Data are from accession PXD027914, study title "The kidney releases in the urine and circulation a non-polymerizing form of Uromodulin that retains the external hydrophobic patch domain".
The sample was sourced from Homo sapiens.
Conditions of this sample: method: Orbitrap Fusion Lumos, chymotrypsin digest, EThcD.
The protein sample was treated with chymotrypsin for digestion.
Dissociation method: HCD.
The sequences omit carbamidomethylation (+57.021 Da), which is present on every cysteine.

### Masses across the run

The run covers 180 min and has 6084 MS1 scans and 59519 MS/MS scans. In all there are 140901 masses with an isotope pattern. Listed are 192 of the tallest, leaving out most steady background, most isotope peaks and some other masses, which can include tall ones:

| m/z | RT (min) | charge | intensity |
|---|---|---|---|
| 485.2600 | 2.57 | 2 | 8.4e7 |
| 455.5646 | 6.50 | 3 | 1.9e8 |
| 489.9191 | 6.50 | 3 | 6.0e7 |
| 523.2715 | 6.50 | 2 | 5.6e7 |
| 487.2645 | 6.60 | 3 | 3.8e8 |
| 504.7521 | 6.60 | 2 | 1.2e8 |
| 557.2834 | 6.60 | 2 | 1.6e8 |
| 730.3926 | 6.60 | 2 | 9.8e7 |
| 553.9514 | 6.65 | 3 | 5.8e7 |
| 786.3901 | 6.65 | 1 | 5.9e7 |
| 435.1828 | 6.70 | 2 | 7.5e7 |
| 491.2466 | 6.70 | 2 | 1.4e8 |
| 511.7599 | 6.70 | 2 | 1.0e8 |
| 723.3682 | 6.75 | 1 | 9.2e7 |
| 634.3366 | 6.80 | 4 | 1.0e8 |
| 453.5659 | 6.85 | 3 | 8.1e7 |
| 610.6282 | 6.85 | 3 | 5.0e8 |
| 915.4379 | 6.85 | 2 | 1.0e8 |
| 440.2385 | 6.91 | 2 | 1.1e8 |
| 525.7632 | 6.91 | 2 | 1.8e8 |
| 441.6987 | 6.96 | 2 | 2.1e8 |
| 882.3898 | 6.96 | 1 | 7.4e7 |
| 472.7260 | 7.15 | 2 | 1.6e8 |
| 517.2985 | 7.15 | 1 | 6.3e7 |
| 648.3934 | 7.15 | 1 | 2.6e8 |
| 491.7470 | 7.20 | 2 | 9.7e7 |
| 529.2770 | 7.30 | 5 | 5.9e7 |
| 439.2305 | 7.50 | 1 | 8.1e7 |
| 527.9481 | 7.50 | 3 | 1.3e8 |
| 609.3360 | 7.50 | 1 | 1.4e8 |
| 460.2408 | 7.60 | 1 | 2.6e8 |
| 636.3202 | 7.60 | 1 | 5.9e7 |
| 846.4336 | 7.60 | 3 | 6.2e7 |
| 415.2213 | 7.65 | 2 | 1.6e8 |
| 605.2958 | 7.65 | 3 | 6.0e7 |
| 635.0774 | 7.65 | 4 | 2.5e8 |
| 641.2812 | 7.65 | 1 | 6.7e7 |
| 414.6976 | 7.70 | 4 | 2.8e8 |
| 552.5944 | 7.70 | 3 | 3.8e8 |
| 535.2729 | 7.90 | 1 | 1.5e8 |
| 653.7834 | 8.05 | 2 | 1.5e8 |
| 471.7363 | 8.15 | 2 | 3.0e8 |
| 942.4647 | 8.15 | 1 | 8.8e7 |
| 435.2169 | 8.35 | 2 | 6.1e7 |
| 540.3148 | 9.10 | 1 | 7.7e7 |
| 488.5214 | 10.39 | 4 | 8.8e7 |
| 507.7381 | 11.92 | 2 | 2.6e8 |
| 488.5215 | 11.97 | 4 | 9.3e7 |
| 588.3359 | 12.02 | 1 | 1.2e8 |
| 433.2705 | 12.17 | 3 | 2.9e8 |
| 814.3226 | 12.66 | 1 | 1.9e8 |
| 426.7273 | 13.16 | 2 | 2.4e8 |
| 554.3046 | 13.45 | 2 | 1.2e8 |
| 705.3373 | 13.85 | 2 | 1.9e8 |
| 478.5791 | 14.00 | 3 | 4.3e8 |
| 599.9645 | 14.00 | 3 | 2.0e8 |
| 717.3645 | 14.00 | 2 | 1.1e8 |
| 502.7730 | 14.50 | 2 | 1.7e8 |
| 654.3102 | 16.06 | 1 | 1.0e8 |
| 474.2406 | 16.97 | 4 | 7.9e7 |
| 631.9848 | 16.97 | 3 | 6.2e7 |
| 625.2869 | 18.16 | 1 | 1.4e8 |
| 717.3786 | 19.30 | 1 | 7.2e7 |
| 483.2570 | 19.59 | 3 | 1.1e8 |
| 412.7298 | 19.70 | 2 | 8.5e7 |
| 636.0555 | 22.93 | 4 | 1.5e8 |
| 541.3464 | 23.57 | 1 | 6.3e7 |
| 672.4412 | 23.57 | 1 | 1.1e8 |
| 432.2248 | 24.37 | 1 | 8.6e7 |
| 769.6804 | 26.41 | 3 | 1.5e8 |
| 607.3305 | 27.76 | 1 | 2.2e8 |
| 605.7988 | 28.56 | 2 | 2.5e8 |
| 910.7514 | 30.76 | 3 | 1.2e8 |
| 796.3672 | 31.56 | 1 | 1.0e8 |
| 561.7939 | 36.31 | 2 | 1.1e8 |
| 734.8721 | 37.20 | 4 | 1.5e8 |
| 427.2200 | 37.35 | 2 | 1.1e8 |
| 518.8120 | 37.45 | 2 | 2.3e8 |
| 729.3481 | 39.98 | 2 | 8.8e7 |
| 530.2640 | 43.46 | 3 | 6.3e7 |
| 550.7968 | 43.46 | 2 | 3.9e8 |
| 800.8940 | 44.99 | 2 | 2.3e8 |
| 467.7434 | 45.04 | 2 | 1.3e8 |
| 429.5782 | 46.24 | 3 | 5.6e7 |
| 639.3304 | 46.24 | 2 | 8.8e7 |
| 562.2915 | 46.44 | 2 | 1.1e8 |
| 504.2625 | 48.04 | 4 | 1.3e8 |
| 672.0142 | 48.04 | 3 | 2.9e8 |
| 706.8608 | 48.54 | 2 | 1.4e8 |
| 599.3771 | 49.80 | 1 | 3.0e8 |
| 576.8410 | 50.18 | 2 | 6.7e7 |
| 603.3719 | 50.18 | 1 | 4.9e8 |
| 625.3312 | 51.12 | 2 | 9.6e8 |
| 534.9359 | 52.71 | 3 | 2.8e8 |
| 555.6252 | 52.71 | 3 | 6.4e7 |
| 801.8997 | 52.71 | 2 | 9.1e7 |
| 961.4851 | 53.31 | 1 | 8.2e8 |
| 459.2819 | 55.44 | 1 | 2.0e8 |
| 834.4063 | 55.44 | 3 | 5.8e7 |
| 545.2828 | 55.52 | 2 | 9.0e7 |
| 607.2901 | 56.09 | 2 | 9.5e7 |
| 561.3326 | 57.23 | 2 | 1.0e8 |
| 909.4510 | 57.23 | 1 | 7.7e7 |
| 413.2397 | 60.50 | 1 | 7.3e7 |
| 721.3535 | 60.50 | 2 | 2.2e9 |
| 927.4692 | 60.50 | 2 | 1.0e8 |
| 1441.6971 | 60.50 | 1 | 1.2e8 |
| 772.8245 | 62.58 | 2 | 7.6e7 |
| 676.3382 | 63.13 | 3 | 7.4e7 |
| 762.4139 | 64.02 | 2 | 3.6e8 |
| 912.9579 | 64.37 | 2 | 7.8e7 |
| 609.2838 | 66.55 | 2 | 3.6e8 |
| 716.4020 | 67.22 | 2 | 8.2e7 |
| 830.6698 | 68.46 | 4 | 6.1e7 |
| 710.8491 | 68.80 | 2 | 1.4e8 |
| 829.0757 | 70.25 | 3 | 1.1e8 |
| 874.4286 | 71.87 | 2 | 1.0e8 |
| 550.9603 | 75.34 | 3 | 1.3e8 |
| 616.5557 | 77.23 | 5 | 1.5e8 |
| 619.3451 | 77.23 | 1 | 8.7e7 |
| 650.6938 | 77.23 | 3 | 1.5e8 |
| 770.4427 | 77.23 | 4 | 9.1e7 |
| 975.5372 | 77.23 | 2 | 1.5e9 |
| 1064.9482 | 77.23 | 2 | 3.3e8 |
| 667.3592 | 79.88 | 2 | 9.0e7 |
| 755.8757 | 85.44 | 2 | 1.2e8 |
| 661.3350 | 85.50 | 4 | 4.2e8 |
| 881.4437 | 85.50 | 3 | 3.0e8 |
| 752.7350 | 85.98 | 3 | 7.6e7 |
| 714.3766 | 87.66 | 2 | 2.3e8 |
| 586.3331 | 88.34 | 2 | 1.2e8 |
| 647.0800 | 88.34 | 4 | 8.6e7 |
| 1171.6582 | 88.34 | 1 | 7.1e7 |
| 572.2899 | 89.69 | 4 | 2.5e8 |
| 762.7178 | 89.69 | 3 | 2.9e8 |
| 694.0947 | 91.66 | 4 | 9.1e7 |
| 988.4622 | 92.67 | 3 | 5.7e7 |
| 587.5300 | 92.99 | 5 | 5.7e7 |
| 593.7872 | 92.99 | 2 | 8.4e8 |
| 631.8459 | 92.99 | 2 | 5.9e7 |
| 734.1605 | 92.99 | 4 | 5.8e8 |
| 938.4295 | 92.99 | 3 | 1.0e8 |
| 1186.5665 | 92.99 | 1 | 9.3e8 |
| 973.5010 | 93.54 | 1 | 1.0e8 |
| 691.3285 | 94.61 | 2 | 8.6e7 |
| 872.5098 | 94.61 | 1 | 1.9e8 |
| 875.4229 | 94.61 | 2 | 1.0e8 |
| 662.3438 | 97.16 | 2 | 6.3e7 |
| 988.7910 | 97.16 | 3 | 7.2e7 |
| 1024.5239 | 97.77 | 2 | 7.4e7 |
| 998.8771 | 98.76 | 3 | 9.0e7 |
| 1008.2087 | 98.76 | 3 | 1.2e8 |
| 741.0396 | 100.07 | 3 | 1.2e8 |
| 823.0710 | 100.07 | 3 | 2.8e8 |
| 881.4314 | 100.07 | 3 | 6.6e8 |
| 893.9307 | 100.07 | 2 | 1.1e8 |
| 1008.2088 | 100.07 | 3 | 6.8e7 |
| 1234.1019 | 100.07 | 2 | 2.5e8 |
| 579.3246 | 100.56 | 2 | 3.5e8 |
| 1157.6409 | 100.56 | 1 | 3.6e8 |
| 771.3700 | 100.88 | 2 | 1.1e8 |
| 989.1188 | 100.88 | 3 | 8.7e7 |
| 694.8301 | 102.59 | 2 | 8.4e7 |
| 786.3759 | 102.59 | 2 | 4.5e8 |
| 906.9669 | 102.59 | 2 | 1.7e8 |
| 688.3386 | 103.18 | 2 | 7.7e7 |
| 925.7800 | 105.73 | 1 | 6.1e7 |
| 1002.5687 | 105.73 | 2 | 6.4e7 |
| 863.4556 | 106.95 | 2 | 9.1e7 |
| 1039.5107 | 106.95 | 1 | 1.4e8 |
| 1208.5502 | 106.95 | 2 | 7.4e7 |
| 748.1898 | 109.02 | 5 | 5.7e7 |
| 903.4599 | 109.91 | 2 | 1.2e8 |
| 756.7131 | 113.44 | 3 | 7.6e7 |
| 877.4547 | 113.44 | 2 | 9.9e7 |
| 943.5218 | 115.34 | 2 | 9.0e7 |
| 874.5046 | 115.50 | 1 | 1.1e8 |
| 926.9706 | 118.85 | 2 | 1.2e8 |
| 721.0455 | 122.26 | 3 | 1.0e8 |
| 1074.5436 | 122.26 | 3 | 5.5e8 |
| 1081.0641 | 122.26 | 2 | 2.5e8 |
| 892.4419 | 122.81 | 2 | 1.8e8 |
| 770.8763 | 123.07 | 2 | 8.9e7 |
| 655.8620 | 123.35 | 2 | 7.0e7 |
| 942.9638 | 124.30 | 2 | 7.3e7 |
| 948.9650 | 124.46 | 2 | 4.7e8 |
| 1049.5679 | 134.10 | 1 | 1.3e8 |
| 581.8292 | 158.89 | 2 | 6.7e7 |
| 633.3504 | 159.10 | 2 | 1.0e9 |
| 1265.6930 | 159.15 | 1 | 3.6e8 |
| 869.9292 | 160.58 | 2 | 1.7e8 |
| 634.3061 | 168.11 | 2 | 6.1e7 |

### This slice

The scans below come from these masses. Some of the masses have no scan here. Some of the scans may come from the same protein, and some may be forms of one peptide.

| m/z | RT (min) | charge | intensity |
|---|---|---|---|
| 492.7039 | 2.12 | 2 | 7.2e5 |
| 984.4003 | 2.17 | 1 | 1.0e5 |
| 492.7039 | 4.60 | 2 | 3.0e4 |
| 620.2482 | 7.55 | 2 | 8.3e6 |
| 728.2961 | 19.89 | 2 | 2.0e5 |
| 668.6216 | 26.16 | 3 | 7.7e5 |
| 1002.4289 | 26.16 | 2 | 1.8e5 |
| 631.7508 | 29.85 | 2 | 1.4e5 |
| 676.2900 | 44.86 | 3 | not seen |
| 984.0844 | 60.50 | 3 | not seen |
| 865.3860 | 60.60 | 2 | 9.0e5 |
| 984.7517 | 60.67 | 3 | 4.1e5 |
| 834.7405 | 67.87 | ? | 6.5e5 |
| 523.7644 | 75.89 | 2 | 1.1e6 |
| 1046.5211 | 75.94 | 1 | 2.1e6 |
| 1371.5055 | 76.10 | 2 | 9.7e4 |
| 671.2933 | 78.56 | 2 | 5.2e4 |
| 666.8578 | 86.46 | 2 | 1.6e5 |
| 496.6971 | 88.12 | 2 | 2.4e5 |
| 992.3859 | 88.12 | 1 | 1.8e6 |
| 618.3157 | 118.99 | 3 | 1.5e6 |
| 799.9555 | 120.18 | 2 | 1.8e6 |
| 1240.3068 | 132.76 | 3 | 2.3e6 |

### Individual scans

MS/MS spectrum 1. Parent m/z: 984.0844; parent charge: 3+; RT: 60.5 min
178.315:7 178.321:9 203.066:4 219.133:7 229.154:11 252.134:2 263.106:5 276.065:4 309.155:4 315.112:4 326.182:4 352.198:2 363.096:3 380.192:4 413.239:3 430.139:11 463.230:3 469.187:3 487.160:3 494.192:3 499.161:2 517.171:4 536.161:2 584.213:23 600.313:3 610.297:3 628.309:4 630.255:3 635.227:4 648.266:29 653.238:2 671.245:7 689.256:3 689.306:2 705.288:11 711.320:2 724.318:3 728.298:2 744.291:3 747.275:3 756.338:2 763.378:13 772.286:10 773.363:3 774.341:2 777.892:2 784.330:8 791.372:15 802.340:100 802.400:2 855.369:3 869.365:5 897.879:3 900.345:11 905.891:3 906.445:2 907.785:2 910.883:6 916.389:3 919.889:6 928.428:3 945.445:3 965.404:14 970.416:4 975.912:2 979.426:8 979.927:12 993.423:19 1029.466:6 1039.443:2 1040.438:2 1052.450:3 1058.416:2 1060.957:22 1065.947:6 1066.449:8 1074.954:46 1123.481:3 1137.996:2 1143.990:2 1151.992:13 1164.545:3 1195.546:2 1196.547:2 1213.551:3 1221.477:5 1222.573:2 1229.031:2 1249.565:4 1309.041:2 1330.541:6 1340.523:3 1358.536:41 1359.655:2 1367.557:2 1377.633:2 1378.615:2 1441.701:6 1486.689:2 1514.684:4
Plausible peptides:
* ASCGCVHQGTYHPPGQTFYPGPGCDSL [confident]
Protein: IgGFc-binding protein (FCGBP, Q9Y6R7)
Fragment matches: {"y8": 802.340, "b19^2": 1074.954, "b12": 1358.536, "y6": 648.266, "internal PGPGCD": 584.213, "b18^2": 993.423, "y9": 965.404, "b21^2": 1151.992, "internal PGCD": 430.139, "y7": 705.288, "b8": 900.345, "b7": 772.286, "b19-17^2": 1066.449, "y8-18": 784.330, "y2": 219.133, "b17^2": 919.889, "a12": 1330.541, "b17-18^2": 910.883, "b19-18^2": 1065.947, "b16^2": 869.365, "b11": 1221.477, "internal PGCDS": 517.171, "internal PGC": 315.112, "internal DS": 203.066, "b6": 635.227, "internal PGPG": 309.155, "internal PPGQTF": 628.309, "internal CD": 276.065, "internal PPGQ": 380.192, "internal CDS": 363.096, "y4": 494.192, "a7": 744.291, "internal PGPGC": 469.187, "b12-18": 1340.523, "y6-18": 630.255, "b20^2": 1123.481, "b13^2": 728.298, "b10": 1058.416, "b24^2": 1309.041, "b5": 536.161, "b23^2": 1229.031, "internal PPG": 252.134}

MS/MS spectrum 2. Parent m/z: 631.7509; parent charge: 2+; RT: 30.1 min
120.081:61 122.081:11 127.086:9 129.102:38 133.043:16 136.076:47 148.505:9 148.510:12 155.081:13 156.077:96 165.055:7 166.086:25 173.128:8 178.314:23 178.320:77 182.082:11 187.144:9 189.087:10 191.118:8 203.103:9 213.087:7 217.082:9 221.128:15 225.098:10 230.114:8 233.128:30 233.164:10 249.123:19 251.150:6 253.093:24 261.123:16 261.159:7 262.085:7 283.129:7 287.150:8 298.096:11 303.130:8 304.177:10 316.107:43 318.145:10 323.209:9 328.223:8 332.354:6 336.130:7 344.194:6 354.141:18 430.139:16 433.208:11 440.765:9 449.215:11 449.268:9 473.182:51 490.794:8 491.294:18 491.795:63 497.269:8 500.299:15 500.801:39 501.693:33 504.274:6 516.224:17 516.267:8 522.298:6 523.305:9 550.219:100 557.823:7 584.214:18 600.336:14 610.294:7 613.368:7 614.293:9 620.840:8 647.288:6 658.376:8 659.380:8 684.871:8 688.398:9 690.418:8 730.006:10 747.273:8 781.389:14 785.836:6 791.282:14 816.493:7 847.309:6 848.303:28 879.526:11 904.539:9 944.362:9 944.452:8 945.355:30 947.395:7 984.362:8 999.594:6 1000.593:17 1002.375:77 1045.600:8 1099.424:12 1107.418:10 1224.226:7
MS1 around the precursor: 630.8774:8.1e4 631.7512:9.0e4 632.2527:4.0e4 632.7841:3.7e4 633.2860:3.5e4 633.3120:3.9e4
Plausible peptides:
* YPGPGCDSLCH [confident]
Protein: IgGFc-binding protein (FCGBP, Q9Y6R7)
Fragment matches: {"y10^2": 550.219, "y1": 156.077, "y9": 1002.375, "y8^2": 473.182, "Y immonium": 136.076, "y2": 316.107, "y9^2": 501.693, "y8": 945.355, "a2": 233.128, "y7": 848.303, "internal PGPGCD": 584.214, "y4": 516.224, "C(cam) immonium": 133.043, "b2": 261.123, "internal PGCD": 430.139, "y6": 791.282, "y10": 1099.424, "y2-18": 298.096, "b3": 318.145, "b10": 1107.418, "b7": 747.273, "y9-18": 984.362, "b9": 947.395}

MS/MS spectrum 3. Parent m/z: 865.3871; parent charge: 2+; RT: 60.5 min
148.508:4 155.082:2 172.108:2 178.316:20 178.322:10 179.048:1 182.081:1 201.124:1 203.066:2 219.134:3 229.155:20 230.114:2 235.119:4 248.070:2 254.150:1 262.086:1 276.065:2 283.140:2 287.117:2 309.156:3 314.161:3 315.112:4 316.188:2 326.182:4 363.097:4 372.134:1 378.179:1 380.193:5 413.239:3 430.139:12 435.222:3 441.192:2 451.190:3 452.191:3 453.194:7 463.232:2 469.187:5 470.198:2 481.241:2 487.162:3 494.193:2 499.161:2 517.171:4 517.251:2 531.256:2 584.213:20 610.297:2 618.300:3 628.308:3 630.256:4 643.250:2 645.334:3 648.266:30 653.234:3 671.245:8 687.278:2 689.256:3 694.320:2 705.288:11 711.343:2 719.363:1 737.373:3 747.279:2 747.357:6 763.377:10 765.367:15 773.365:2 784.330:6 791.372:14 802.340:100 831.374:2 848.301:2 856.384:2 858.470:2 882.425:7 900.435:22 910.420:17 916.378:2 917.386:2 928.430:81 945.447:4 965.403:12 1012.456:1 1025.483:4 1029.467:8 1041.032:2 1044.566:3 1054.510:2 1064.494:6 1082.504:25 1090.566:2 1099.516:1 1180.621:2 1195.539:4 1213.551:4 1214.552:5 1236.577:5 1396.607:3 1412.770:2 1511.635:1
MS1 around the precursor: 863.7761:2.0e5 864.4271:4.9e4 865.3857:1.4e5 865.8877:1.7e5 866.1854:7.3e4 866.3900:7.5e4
Relative to scan 1, this peptide measures about 1220.47 Da lighter. The peaks in common include that scan's y2, y4, y6, y7, y8 and y9.
Plausible peptides:
* HPPGQTFYPGPGCDSL [confident]
Protein: IgGFc-binding protein (FCGBP, Q9Y6R7)
Fragment matches: {"y8": 802.340, "b8": 928.430, "y6": 648.266, "b10": 1082.504, "a8": 900.435, "internal PGPGCD": 584.213, "b8-18": 910.420, "b7": 765.367, "y9": 965.403, "internal PGCD": 430.139, "y7": 705.288, "b7-18": 747.357, "y8-18": 784.330, "b10-18": 1064.494, "internal PGPGC": 469.187, "b12": 1236.577, "internal PPGQ": 380.193, "internal PGC": 315.112, "y6-18": 630.256, "internal PGCDS": 517.171, "b2": 235.119, "b9": 1025.483, "internal CDS": 363.097, "b3-18": 314.161, "internal PPGQTF": 628.308, "a7": 737.373, "b13": 1396.607, "y2": 219.134, "internal PGPG": 309.156, "b6": 618.300, "internal PGQ": 283.140, "y7-18": 687.278, "internal DS": 203.066, "internal CD": 276.065, "internal PG": 155.082, "a10": 1054.510, "internal PPGQT": 481.241, "precursor-18^2": 856.384, "y4": 494.193, "internal QT": 230.114, "b5": 517.251, "internal PGQTFY": 694.320, "internal CD-28": 248.070, "internal PGQTF": 531.256, "internal GPGC": 372.134, "b14": 1511.635, "y2-18": 201.124}

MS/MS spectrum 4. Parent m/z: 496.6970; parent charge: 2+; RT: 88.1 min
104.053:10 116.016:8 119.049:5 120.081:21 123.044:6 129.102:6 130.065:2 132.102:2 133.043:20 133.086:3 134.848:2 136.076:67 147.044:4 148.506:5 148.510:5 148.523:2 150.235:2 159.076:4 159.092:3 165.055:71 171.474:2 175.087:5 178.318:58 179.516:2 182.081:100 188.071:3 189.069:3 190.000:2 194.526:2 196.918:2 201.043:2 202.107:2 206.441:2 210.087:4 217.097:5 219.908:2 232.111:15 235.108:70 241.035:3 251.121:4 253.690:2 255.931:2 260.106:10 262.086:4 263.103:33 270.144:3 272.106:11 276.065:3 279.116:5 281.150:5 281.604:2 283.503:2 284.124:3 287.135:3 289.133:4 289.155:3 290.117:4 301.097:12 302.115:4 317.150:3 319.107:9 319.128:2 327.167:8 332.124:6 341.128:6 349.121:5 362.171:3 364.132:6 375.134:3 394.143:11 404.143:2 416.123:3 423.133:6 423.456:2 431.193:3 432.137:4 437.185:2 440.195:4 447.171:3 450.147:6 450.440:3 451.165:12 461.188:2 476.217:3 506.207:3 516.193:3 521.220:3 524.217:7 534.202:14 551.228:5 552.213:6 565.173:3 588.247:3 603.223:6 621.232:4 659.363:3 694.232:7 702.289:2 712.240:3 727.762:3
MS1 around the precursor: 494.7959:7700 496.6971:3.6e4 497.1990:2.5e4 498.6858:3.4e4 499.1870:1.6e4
Plausible peptides:
* DFMGTCVY [confident]
Protein: IgGFc-binding protein (FCGBP, Q9Y6R7)
Fragment matches: {"y1": 182.081, "a2": 235.108, "Y immonium": 136.076, "b2": 263.103, "F immonium": 120.081, "C(cam) immonium": 133.043, "internal CV-28": 232.111, "b5-18": 534.202, "internal GTC-18": 301.097, "b4": 451.165, "b3": 394.143, "internal MGT-18": 272.106, "M immonium": 104.053, "internal CV": 260.106, "internal GTC": 319.107, "b6-18": 694.232, "y4-18": 524.217, "internal MGTC": 450.147, "b5": 552.213, "y2": 281.150, "internal FM": 279.116, "internal FM-28": 251.121, "internal TC": 262.086, "internal MGT": 290.117, "internal GT": 159.076, "b6": 712.240, "internal MG": 189.069, "internal FMGT": 437.185}

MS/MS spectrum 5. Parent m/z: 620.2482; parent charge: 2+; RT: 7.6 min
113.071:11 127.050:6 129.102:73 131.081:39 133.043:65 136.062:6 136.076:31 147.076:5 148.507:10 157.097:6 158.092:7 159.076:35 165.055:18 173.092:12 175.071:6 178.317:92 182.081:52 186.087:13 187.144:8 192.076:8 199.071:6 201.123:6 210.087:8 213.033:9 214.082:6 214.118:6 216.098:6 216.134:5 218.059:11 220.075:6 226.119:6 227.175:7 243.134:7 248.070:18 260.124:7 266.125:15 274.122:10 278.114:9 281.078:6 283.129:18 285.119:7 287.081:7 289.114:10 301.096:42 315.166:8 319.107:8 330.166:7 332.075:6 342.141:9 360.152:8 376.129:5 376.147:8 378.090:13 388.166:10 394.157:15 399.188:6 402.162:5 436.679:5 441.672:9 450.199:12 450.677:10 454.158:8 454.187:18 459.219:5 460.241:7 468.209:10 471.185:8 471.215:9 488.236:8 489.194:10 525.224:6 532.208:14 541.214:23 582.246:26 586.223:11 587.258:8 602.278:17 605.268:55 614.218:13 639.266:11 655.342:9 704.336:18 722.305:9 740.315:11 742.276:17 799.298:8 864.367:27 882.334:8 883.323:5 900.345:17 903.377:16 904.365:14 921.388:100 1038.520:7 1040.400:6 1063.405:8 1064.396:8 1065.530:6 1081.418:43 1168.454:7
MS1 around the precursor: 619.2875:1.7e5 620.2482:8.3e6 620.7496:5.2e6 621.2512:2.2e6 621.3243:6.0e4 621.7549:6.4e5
Plausible peptides:
* ASCGCVHQGTY [confident]
Protein: IgGFc-binding protein (FCGBP, Q9Y6R7)
Fragment matches: {"y8": 921.388, "C(cam) immonium": 133.043, "y5": 605.268, "y1": 182.081, "y9": 1081.418, "b3-18": 301.096, "a2": 131.081, "b2": 159.076, "Y immonium": 136.076, "y7": 864.367, "y9^2": 541.214, "y6": 704.336, "y2": 283.129, "internal SC": 248.070, "internal GCVH": 454.187, "b8": 900.345, "y8-18": 903.377, "internal HQ": 266.125, "y9-18^2": 532.208, "y8-17": 904.365, "internal CGC": 378.090, "internal QG": 186.087, "y4-18": 450.199, "internal CG": 218.059, "y4": 468.209, "b8^2": 450.677, "b8-18^2": 441.672, "b3": 319.107, "y9-17": 1064.396, "y5-18": 587.258, "y9-18": 1063.405, "b8-18": 882.334, "internal QG-28": 158.092, "y10": 1168.454, "internal SC-28": 220.075, "b10-18": 1040.400, "internal CVHQ": 525.224, "b4": 376.129, "b8-17": 883.323}

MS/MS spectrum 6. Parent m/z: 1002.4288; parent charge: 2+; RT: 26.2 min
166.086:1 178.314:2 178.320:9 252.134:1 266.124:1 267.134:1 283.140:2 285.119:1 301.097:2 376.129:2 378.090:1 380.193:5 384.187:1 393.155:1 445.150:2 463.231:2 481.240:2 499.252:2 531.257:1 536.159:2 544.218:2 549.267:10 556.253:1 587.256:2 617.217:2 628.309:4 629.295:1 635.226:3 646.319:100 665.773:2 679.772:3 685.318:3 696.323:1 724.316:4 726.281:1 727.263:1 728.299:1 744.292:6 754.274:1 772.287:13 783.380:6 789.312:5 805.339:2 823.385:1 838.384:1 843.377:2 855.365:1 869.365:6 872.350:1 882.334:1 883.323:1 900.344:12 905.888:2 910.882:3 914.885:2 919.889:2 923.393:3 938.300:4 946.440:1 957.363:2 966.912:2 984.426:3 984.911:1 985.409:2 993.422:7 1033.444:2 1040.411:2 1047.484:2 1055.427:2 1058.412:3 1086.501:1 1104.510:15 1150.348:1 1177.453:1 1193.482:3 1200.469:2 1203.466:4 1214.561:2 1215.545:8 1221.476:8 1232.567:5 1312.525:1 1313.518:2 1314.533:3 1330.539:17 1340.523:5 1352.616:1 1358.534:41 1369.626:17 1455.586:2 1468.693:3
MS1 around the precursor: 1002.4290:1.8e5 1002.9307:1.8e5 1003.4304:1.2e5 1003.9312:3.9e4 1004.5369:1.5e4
Relative to scan 5, this peptide measures about 764.36 Da heavier. The peaks in common include that scan's b4 and b8. Shifted by that mass: that scan's y1 to 946.440 (y8 here), y2 to 1047.484 (y9 here), y4 to 1232.567 (y11 here), y5 to 1369.626 (y12 here), y6 to 1468.693 (y13 here).
Plausible peptides:
* ASCGCVHQGTYHPPGQTF [confident]
Protein: IgGFc-binding protein (FCGBP, Q9Y6R7)
Fragment matches: {"y6": 646.319, "b12": 1358.534, "a12": 1330.539, "y12": 1369.626, "y10": 1104.510, "b7": 772.287, "b8": 900.344, "y5": 549.267, "b11": 1221.476, "y11-17": 1215.545, "precursor-18^2": 993.422, "y7": 783.380, "b16^2": 869.365, "a7": 744.292, "b12-18": 1340.523, "y11": 1232.567, "internal PPGQ": 380.193, "y6-18": 628.309, "b11-18": 1203.466, "y13": 1468.693, "b10": 1058.412, "y16^2": 923.393, "b6": 635.226, "y12^2": 685.318, "b17-18^2": 910.882, "a11": 1193.482, "b12^2": 679.772, "y15^2": 843.377, "y9": 1047.484, "y11-18": 1214.561, "internal PGQ": 283.140, "b10-18": 1040.411, "b13": 1455.586, "b5": 536.159, "b6-18": 617.217, "b3-18": 301.097, "b9": 957.363, "internal PPGQT": 481.240, "y16-17^2": 914.885, "b4": 376.129, "b17^2": 919.889, "b15^2": 805.339, "y17^2": 966.912, "y10-18": 1086.501, "y5-18": 531.257, "internal PGQT": 384.187, "b13^2": 728.299, "b7-18": 754.274, "y6-17": 629.295, "y8": 946.440, "internal PPG": 252.134, "y2": 267.134, "a8": 872.350, "internal HQ": 266.124, "b8-18": 882.334, "internal CGC": 378.090, "b8-17": 883.323, "y1": 166.086}

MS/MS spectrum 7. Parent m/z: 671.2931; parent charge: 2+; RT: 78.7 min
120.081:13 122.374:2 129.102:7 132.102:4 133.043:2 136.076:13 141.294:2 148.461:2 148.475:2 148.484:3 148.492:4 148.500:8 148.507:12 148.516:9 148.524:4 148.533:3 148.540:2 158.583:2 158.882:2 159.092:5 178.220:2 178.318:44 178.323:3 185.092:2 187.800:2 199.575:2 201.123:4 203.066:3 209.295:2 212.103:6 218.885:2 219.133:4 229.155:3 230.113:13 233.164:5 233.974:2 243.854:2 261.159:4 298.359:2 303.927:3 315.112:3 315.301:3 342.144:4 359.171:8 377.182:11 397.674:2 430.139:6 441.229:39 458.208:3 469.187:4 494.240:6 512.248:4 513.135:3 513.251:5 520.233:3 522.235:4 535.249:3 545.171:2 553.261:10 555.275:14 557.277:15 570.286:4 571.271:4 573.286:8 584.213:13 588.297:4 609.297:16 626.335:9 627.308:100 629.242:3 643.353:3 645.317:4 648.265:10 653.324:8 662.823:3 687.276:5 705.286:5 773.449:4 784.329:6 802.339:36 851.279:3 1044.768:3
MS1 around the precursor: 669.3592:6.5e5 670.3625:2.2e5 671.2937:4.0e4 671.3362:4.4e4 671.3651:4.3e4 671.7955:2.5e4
Relative to scan 3, this peptide measures about 388.19 Da lighter. Shared peaks include that scan's y2, y6, y7 and y8. Shifted by that mass: scan 3's b6 to 230.113 (b2 here), b7 to 377.182 (b3 here).
Plausible peptides:
* QTFYPGPGCDSL [confident]
Protein: IgGFc-binding protein (FCGBP, Q9Y6R7)
Fragment matches: {"y8": 802.339, "F immonium": 120.081, "Y immonium": 136.076, "internal PGPGCD": 584.213, "b2": 230.113, "b3": 377.182, "y6": 648.265, "b3-18": 359.171, "y8-18": 784.329, "b2-18": 212.103, "internal PGCD": 430.139, "y7": 705.286, "y7-18": 687.276, "y2-18": 201.123, "y2": 219.133, "b4-18": 522.235, "internal PGPGC": 469.187, "y1": 132.102, "internal PGC": 315.112, "C(cam) immonium": 133.043}

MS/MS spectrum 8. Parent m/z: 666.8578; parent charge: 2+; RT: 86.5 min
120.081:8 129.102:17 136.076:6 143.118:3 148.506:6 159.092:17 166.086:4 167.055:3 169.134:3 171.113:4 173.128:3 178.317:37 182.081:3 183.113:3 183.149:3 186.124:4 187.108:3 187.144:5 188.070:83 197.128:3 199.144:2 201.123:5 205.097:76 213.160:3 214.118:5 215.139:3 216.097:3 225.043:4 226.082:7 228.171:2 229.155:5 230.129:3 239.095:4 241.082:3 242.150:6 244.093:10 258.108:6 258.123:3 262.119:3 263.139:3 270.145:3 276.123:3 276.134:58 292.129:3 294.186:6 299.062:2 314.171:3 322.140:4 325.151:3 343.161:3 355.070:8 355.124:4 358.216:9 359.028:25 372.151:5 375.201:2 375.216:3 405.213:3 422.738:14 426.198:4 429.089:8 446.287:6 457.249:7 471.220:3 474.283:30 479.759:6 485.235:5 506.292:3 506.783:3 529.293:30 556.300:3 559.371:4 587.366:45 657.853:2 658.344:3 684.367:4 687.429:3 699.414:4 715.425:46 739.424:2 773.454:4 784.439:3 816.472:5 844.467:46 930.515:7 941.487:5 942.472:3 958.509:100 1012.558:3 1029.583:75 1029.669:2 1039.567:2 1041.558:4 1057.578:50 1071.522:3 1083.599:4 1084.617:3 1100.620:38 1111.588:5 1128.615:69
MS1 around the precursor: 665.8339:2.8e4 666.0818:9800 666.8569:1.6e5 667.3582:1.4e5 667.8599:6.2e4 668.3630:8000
Plausible peptides:
* RFAVLQENVAW [confident]
Protein: IgGFc-binding protein (FCGBP, Q9Y6R7)
Fragment matches: {"b8": 958.509, "y1": 205.097, "a9": 1029.583, "b10": 1128.615, "y2": 276.134, "b9": 1057.578, "b7": 844.467, "b6": 715.425, "b5": 587.366, "a10": 1100.620, "b9^2": 529.293, "b4": 474.283, "W immonium": 159.092, "b7^2": 422.738, "internal EN": 244.093, "b6^2": 358.216, "F immonium": 120.081, "internal EN-18": 226.082, "a8": 930.515, "a4": 446.287, "b8^2": 479.759, "internal QE": 258.108, "internal LQ": 242.150, "b5^2": 294.186, "internal QEN": 372.151, "a7": 816.472, "internal LQEN": 485.235, "b8-17": 941.487, "internal NV": 214.118, "b10-17": 1111.588, "internal NV-28": 186.124, "a5": 559.371, "internal AV": 171.113, "precursor-17^2": 658.344, "y2-18": 258.123, "internal ENV-18": 325.151, "internal QENV": 471.220, "internal VL": 213.160, "internal EN-28": 216.097, "b3": 375.216, "internal ENV": 343.161, "a6": 687.429, "b10-17^2": 556.300, "internal AV-28": 143.118, "y3": 375.201, "b9-18": 1039.567, "precursor-18^2": 657.853}

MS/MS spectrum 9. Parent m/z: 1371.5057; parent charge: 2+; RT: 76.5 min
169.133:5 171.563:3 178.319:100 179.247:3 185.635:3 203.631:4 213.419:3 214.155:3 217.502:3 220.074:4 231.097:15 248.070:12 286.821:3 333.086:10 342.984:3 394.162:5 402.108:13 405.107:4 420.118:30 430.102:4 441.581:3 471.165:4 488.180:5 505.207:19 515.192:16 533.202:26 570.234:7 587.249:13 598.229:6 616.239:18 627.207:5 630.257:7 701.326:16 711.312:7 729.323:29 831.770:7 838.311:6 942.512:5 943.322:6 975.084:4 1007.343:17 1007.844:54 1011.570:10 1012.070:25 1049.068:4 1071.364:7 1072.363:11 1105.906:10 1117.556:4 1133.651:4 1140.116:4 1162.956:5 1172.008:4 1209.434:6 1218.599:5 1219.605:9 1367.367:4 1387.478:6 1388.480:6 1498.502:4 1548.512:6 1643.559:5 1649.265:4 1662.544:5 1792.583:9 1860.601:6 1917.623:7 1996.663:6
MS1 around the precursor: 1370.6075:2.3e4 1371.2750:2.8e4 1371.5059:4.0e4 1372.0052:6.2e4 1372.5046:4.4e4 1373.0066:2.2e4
Plausible peptides:
* SCGDLPVPGGCGSECHEGCVCDEGF [probable]
Protein: IgGFc-binding protein (FCGBP, Q9Y6R7)
Fragment matches: {"b4": 420.118, "b7": 729.323, "b5": 533.202, "a5": 505.207, "y18^2": 1007.343, "a7": 701.326, "b5-18": 515.192, "b4-18": 402.108, "b2": 248.070, "y9": 1072.363, "internal CGD": 333.086, "b6": 630.257, "b7-18": 711.312, "y8": 943.322, "y10": 1209.434, "y5": 627.207, "y12": 1498.502, "internal CDE": 405.107, "a2": 220.074}

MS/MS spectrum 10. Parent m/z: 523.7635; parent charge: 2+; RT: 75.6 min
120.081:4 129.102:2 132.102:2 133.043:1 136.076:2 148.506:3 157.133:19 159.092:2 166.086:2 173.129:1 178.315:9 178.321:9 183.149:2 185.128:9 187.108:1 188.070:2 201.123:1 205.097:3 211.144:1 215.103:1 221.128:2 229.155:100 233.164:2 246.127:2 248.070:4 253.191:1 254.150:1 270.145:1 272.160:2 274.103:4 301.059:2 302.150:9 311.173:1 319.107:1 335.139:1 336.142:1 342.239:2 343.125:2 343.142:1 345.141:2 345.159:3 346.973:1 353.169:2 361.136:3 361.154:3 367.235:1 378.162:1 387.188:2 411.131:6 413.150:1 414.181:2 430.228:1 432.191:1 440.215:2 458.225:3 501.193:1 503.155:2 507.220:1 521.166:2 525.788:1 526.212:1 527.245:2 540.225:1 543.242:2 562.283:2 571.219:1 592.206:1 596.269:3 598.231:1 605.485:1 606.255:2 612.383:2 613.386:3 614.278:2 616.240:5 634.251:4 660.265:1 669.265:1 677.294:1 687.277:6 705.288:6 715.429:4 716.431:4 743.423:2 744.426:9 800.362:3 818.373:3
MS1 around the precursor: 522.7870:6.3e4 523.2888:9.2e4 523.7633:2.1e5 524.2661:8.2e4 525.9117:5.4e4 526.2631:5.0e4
Plausible peptides:
* ALSGESCLPL [confident]
Protein: IgGFc-binding protein (FCGBP, Q9Y6R7)
Fragment matches: {"y2": 229.155, "a2": 157.133, "b2": 185.128, "b7": 705.288, "b7-18": 687.277, "internal SGE": 274.103, "internal SC": 248.070, "b8": 818.373, "internal SGES": 361.136, "b5": 458.225, "internal SCL": 361.154, "b8-18": 800.362, "b3": 272.160, "b5-18": 440.215, "y3": 342.239, "internal LSGE": 387.188, "y1": 132.102, "b6-18": 527.245, "a7": 677.294, "internal LS": 201.123, "C(cam) immonium": 133.043, "internal LS-28": 173.129, "b3-18": 254.150, "b4-18": 311.173, "a5": 430.228, "internal SCL-18": 343.142, "y2-18": 211.144}

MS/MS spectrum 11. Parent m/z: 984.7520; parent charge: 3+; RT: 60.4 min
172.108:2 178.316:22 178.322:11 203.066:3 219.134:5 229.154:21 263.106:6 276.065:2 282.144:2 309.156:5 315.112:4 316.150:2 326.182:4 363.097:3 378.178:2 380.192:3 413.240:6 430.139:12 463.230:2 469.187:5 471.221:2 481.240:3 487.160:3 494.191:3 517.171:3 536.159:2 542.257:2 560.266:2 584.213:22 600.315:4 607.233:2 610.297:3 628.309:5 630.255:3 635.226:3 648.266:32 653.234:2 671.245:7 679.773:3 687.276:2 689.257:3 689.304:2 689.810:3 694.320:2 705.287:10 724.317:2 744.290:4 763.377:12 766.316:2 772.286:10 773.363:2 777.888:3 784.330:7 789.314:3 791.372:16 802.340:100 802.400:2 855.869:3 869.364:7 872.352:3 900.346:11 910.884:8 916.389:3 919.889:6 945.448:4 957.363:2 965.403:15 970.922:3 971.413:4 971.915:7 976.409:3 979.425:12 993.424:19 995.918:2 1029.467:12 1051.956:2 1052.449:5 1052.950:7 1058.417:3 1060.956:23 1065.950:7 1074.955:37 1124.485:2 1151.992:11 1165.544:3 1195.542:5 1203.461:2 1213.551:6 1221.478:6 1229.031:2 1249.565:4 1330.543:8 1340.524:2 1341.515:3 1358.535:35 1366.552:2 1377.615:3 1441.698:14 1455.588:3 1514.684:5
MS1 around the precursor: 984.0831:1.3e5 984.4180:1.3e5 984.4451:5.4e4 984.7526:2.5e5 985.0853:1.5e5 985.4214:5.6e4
Plausible peptides:
* ASCGCVHQGTYHPPGQTFYPGPGCDSL with an M+2 precursor [confident]
Protein: IgGFc-binding protein (FCGBP, Q9Y6R7)
Fragment matches: {"y8": 802.340, "b19^2": 1074.955, "b12": 1358.535, "y6": 648.266, "internal PGPGCD": 584.213, "b18^2": 993.424, "y9": 965.403, "internal PGCD": 430.139, "b21^2": 1151.992, "b8": 900.346, "y7": 705.287, "b7": 772.286, "b17-18^2": 910.884, "a12": 1330.543, "y8-18": 784.330, "b16^2": 869.364, "b19-18^2": 1065.950, "b17^2": 919.889, "b11": 1221.478, "internal PGPG": 309.156, "y2": 219.134, "internal PGPGC": 469.187, "internal PPGQTF": 628.309, "internal PGC": 315.112, "a7": 744.290, "b6": 635.226, "y6-18": 630.255, "b13": 1455.588, "y4": 494.191, "internal DS": 203.066, "internal PPGQ": 380.192, "internal PGCDS": 517.171, "b10": 1058.417, "a8": 872.352, "b12^2": 679.773, "internal CDS": 363.097, "b12-17": 1341.515, "internal PPGQT": 481.240, "internal CD": 276.065, "y3-18": 316.150, "y7-18": 687.276, "a6": 607.233, "b12-18": 1340.524, "internal PGQTFY": 694.320, "b5": 536.159, "b11-18": 1203.461, "b9": 957.363, "b23^2": 1229.031, "b25^2": 1366.552}

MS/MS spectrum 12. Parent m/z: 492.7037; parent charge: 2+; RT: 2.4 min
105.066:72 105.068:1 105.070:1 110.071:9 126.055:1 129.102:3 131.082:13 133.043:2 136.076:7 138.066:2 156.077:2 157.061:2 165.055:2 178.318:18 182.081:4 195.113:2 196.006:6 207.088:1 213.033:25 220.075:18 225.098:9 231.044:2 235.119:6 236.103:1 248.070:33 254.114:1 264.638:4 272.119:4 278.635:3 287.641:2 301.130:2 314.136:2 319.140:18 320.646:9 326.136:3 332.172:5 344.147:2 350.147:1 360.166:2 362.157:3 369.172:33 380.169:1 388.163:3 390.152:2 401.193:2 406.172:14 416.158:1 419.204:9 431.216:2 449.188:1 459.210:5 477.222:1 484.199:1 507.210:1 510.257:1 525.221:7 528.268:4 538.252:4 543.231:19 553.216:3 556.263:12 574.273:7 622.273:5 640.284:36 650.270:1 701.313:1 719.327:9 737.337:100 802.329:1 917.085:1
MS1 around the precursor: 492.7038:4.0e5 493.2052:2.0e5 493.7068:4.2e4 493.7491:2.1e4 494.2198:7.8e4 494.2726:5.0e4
Plausible peptides:
* SCPPHSHY [confident]
Protein: IgGFc-binding protein (FCGBP, Q9Y6R7)
Fragment matches: {"y6": 737.337, "y5": 640.284, "y6^2": 369.172, "b2": 248.070, "y4": 543.231, "y2": 319.140, "a2": 220.075, "y3": 406.172, "internal PPHSH": 556.263, "H immonium": 110.071, "y5^2": 320.646, "internal HS": 225.098, "internal PPHS": 419.204, "y6-18": 719.327, "Y immonium": 136.076, "y4-18": 525.221, "internal PH": 235.119, "y5-18": 622.273, "internal PHSH": 459.210, "internal PPH": 332.172, "y1": 182.081, "y4^2": 272.119, "internal HSH": 362.157, "y3-18": 388.163, "C(cam) immonium": 133.043, "y2-18": 301.130, "y6-18^2": 360.166, "internal HSH-18": 344.147, "internal PP": 195.113, "internal HS-18": 207.088, "y7^2": 449.188}

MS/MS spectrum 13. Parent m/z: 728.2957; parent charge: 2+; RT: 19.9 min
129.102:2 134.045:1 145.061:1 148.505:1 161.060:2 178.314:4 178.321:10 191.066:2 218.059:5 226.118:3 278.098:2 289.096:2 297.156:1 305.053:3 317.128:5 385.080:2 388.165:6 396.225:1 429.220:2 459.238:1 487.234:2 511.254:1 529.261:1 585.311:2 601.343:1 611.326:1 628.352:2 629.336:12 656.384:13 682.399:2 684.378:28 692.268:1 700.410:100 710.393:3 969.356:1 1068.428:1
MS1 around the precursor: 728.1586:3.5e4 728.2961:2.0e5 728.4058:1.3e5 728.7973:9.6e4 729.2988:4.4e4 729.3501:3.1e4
Plausible peptides:
* GCVAVGSSTCQASGD [probable]
Protein: IgGFc-binding protein (FCGBP, Q9Y6R7)
Fragment matches: {"b4": 388.165, "b3": 317.128, "b2": 218.059, "y2": 191.066, "b5": 487.234, "y3": 278.098, "y1": 134.045, "a5": 459.238, "y10": 969.356, "y11": 1068.428}

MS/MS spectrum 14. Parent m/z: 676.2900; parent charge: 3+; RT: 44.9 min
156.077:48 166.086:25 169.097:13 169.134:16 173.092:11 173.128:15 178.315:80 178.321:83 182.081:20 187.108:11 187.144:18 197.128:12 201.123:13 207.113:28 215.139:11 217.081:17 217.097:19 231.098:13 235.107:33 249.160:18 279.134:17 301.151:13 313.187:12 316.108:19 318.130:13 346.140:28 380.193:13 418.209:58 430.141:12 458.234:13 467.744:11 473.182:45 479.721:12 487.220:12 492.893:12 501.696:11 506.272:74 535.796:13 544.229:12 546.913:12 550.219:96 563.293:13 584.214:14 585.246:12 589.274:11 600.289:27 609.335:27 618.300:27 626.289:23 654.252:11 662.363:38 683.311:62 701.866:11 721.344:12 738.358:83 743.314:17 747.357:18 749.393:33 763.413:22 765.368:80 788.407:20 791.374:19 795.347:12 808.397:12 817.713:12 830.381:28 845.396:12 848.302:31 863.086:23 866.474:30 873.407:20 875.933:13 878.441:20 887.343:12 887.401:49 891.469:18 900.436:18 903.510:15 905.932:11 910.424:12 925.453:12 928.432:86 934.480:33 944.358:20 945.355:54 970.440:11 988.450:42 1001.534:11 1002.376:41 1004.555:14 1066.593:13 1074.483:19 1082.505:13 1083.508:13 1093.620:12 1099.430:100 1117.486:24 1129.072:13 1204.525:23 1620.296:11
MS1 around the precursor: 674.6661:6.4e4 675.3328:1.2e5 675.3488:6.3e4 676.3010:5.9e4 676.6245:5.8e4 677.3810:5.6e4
Against scan 3, the neutral mass is about 297.09 Da heavier. Shared peaks include that scan's b6, b7, b8 and b10. Moved by the same mass: that scan's y6 to 945.355 (y8 here), y7 to 1002.376 (y9 here), y8 to 1099.430 (y10 here).
Plausible peptides:
* HPPGQTFYPGPGCDSLCH [probable]
Protein: IgGFc-binding protein (FCGBP, Q9Y6R7)
Fragment matches: {"y10": 1099.430, "y10^2": 550.219, "b8": 928.432, "b7": 765.368, "y8": 945.355, "y1": 156.077, "y8^2": 473.182, "y9": 1002.376, "y7": 848.302, "b6-18": 600.289, "b6": 618.300, "y2": 316.108, "a8": 900.436, "b7-18": 747.357, "internal PGPGCD": 584.214, "b10 isotope": 1083.508, "b10": 1082.505, "internal PPGQ": 380.193, "b8-18": 910.424, "internal PGCD": 430.141, "y9^2": 501.696}

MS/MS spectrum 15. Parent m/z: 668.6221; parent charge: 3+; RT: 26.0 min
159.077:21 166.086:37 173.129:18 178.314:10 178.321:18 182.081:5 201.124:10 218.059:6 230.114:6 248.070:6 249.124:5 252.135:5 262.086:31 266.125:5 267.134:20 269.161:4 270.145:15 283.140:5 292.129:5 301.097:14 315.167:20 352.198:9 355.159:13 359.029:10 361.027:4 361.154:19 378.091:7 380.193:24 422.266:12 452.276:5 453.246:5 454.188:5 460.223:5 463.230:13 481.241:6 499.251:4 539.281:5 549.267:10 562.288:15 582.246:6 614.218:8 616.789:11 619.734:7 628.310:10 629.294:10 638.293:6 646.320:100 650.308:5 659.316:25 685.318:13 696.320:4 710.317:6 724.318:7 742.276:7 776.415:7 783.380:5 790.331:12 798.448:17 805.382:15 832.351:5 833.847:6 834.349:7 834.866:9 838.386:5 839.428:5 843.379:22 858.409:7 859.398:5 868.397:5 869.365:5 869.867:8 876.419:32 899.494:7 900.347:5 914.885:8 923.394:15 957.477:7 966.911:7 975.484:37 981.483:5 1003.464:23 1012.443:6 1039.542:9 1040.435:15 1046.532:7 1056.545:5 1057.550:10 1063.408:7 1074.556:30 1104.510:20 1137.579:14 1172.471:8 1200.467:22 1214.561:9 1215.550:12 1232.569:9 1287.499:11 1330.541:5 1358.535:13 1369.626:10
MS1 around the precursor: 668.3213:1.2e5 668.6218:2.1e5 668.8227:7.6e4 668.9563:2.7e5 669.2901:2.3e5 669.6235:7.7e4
The same neutral mass as scan 6, in a different charge state and at about the same time. Shared peaks include that scan's y7, y10, y11, y12, y12^2, y15^2, y16^2 and y17^2.
Plausible peptides:
* ASCGCVHQGTYHPPGQTF [confident]
Protein: IgGFc-binding protein (FCGBP, Q9Y6R7)
Fragment matches: {"y6": 646.320, "y1": 166.086, "internal PPGQ": 380.193, "y15^2": 843.379, "b2": 159.077, "y2": 267.134, "y10": 1104.510, "y16^2": 923.394, "b3-18": 301.097, "b12": 1358.535, "y12^2": 685.318, "y11-17": 1215.550, "y11^2": 616.789, "y6-17": 629.294, "y12": 1369.626, "y6-18": 628.310, "y5": 549.267, "y15-17^2": 834.866, "y11-18": 1214.561, "y11": 1232.569, "b16^2 isotope": 869.867, "y16-17^2": 914.885, "internal CGC": 378.091, "y17^2": 966.911, "internal PPGQT": 481.241, "b8": 900.347, "b16^2": 869.365, "internal PPG": 252.135, "internal GCVH": 454.188, "y2-18": 249.124, "internal PGQ": 283.140, "y7": 783.380, "a12": 1330.541}

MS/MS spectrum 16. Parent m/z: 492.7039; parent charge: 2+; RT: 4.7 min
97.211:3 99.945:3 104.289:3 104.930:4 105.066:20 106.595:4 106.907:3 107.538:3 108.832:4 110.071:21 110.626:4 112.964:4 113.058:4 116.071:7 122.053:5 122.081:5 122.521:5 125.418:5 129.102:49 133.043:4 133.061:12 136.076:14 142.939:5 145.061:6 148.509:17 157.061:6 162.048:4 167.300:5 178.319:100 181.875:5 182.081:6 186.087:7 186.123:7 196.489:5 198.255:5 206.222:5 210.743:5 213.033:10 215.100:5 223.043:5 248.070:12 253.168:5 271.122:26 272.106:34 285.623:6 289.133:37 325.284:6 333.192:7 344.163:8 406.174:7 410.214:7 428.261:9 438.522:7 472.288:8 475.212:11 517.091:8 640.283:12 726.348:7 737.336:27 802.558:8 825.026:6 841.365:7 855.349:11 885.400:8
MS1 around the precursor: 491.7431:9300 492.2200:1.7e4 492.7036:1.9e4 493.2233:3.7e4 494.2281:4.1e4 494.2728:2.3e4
The same precursor as scan 12, but 2 min later. Shared peaks include that scan's b2, y1, y3, y5 and y6.
Plausible peptides:
* SCPPHSHY [likely]
Protein: IgGFc-binding protein (FCGBP, Q9Y6R7), if the peptide is right
Fragment matches: {"y6": 737.336, "H immonium": 110.071, "Y immonium": 136.076, "y5": 640.283, "b2": 248.070, "y3": 406.174, "y1": 182.081, "C(cam) immonium": 133.043}

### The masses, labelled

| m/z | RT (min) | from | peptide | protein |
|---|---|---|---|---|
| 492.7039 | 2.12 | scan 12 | SCPPHSHY | FCGBP |
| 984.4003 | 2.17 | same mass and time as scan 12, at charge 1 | SCPPHSHY | FCGBP |
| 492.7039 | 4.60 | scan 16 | SCPPHSHY (uncertain) | FCGBP, if the peptide is right |
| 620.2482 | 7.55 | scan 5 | ASCGCVHQGTY | FCGBP |
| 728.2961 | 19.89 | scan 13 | GCVAVGSSTCQASGD | FCGBP |
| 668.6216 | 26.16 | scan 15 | ASCGCVHQGTYHPPGQTF | FCGBP |
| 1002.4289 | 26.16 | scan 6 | ASCGCVHQGTYHPPGQTF | FCGBP |
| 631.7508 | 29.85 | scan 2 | YPGPGCDSLCH | FCGBP |
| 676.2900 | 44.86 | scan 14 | HPPGQTFYPGPGCDSLCH | FCGBP |
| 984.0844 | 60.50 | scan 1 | ASCGCVHQGTYHPPGQTFYPGPGCDSL | FCGBP |
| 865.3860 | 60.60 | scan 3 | HPPGQTFYPGPGCDSL | FCGBP |
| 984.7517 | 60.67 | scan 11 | ASCGCVHQGTYHPPGQTFYPGPGCDSL with an M+2 precursor | FCGBP |
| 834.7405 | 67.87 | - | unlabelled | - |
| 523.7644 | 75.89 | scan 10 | ALSGESCLPL | FCGBP |
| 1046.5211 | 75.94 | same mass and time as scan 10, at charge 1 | ALSGESCLPL | FCGBP |
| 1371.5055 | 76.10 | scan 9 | SCGDLPVPGGCGSECHEGCVCDEGF | FCGBP |
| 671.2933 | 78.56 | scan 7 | QTFYPGPGCDSL | FCGBP |
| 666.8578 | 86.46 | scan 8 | RFAVLQENVAW | FCGBP |
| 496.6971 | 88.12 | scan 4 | DFMGTCVY | FCGBP |
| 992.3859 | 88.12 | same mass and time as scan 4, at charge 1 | DFMGTCVY | FCGBP |
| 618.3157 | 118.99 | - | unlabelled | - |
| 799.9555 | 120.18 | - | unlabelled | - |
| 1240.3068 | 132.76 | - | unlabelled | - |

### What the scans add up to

- Scans 1, 2, 3, 4, 5, 6, 7, 8, 9, 10, 11, 12, 13, 14 and 15: 13 peptides of IgGFc-binding protein (FCGBP, Q9Y6R7). These scans cover residues 1135-1142, 1152-1215, 1243-1257, 1269-1276 and 1290-1300 of its 5405 residues. Scan 16 may belong here too.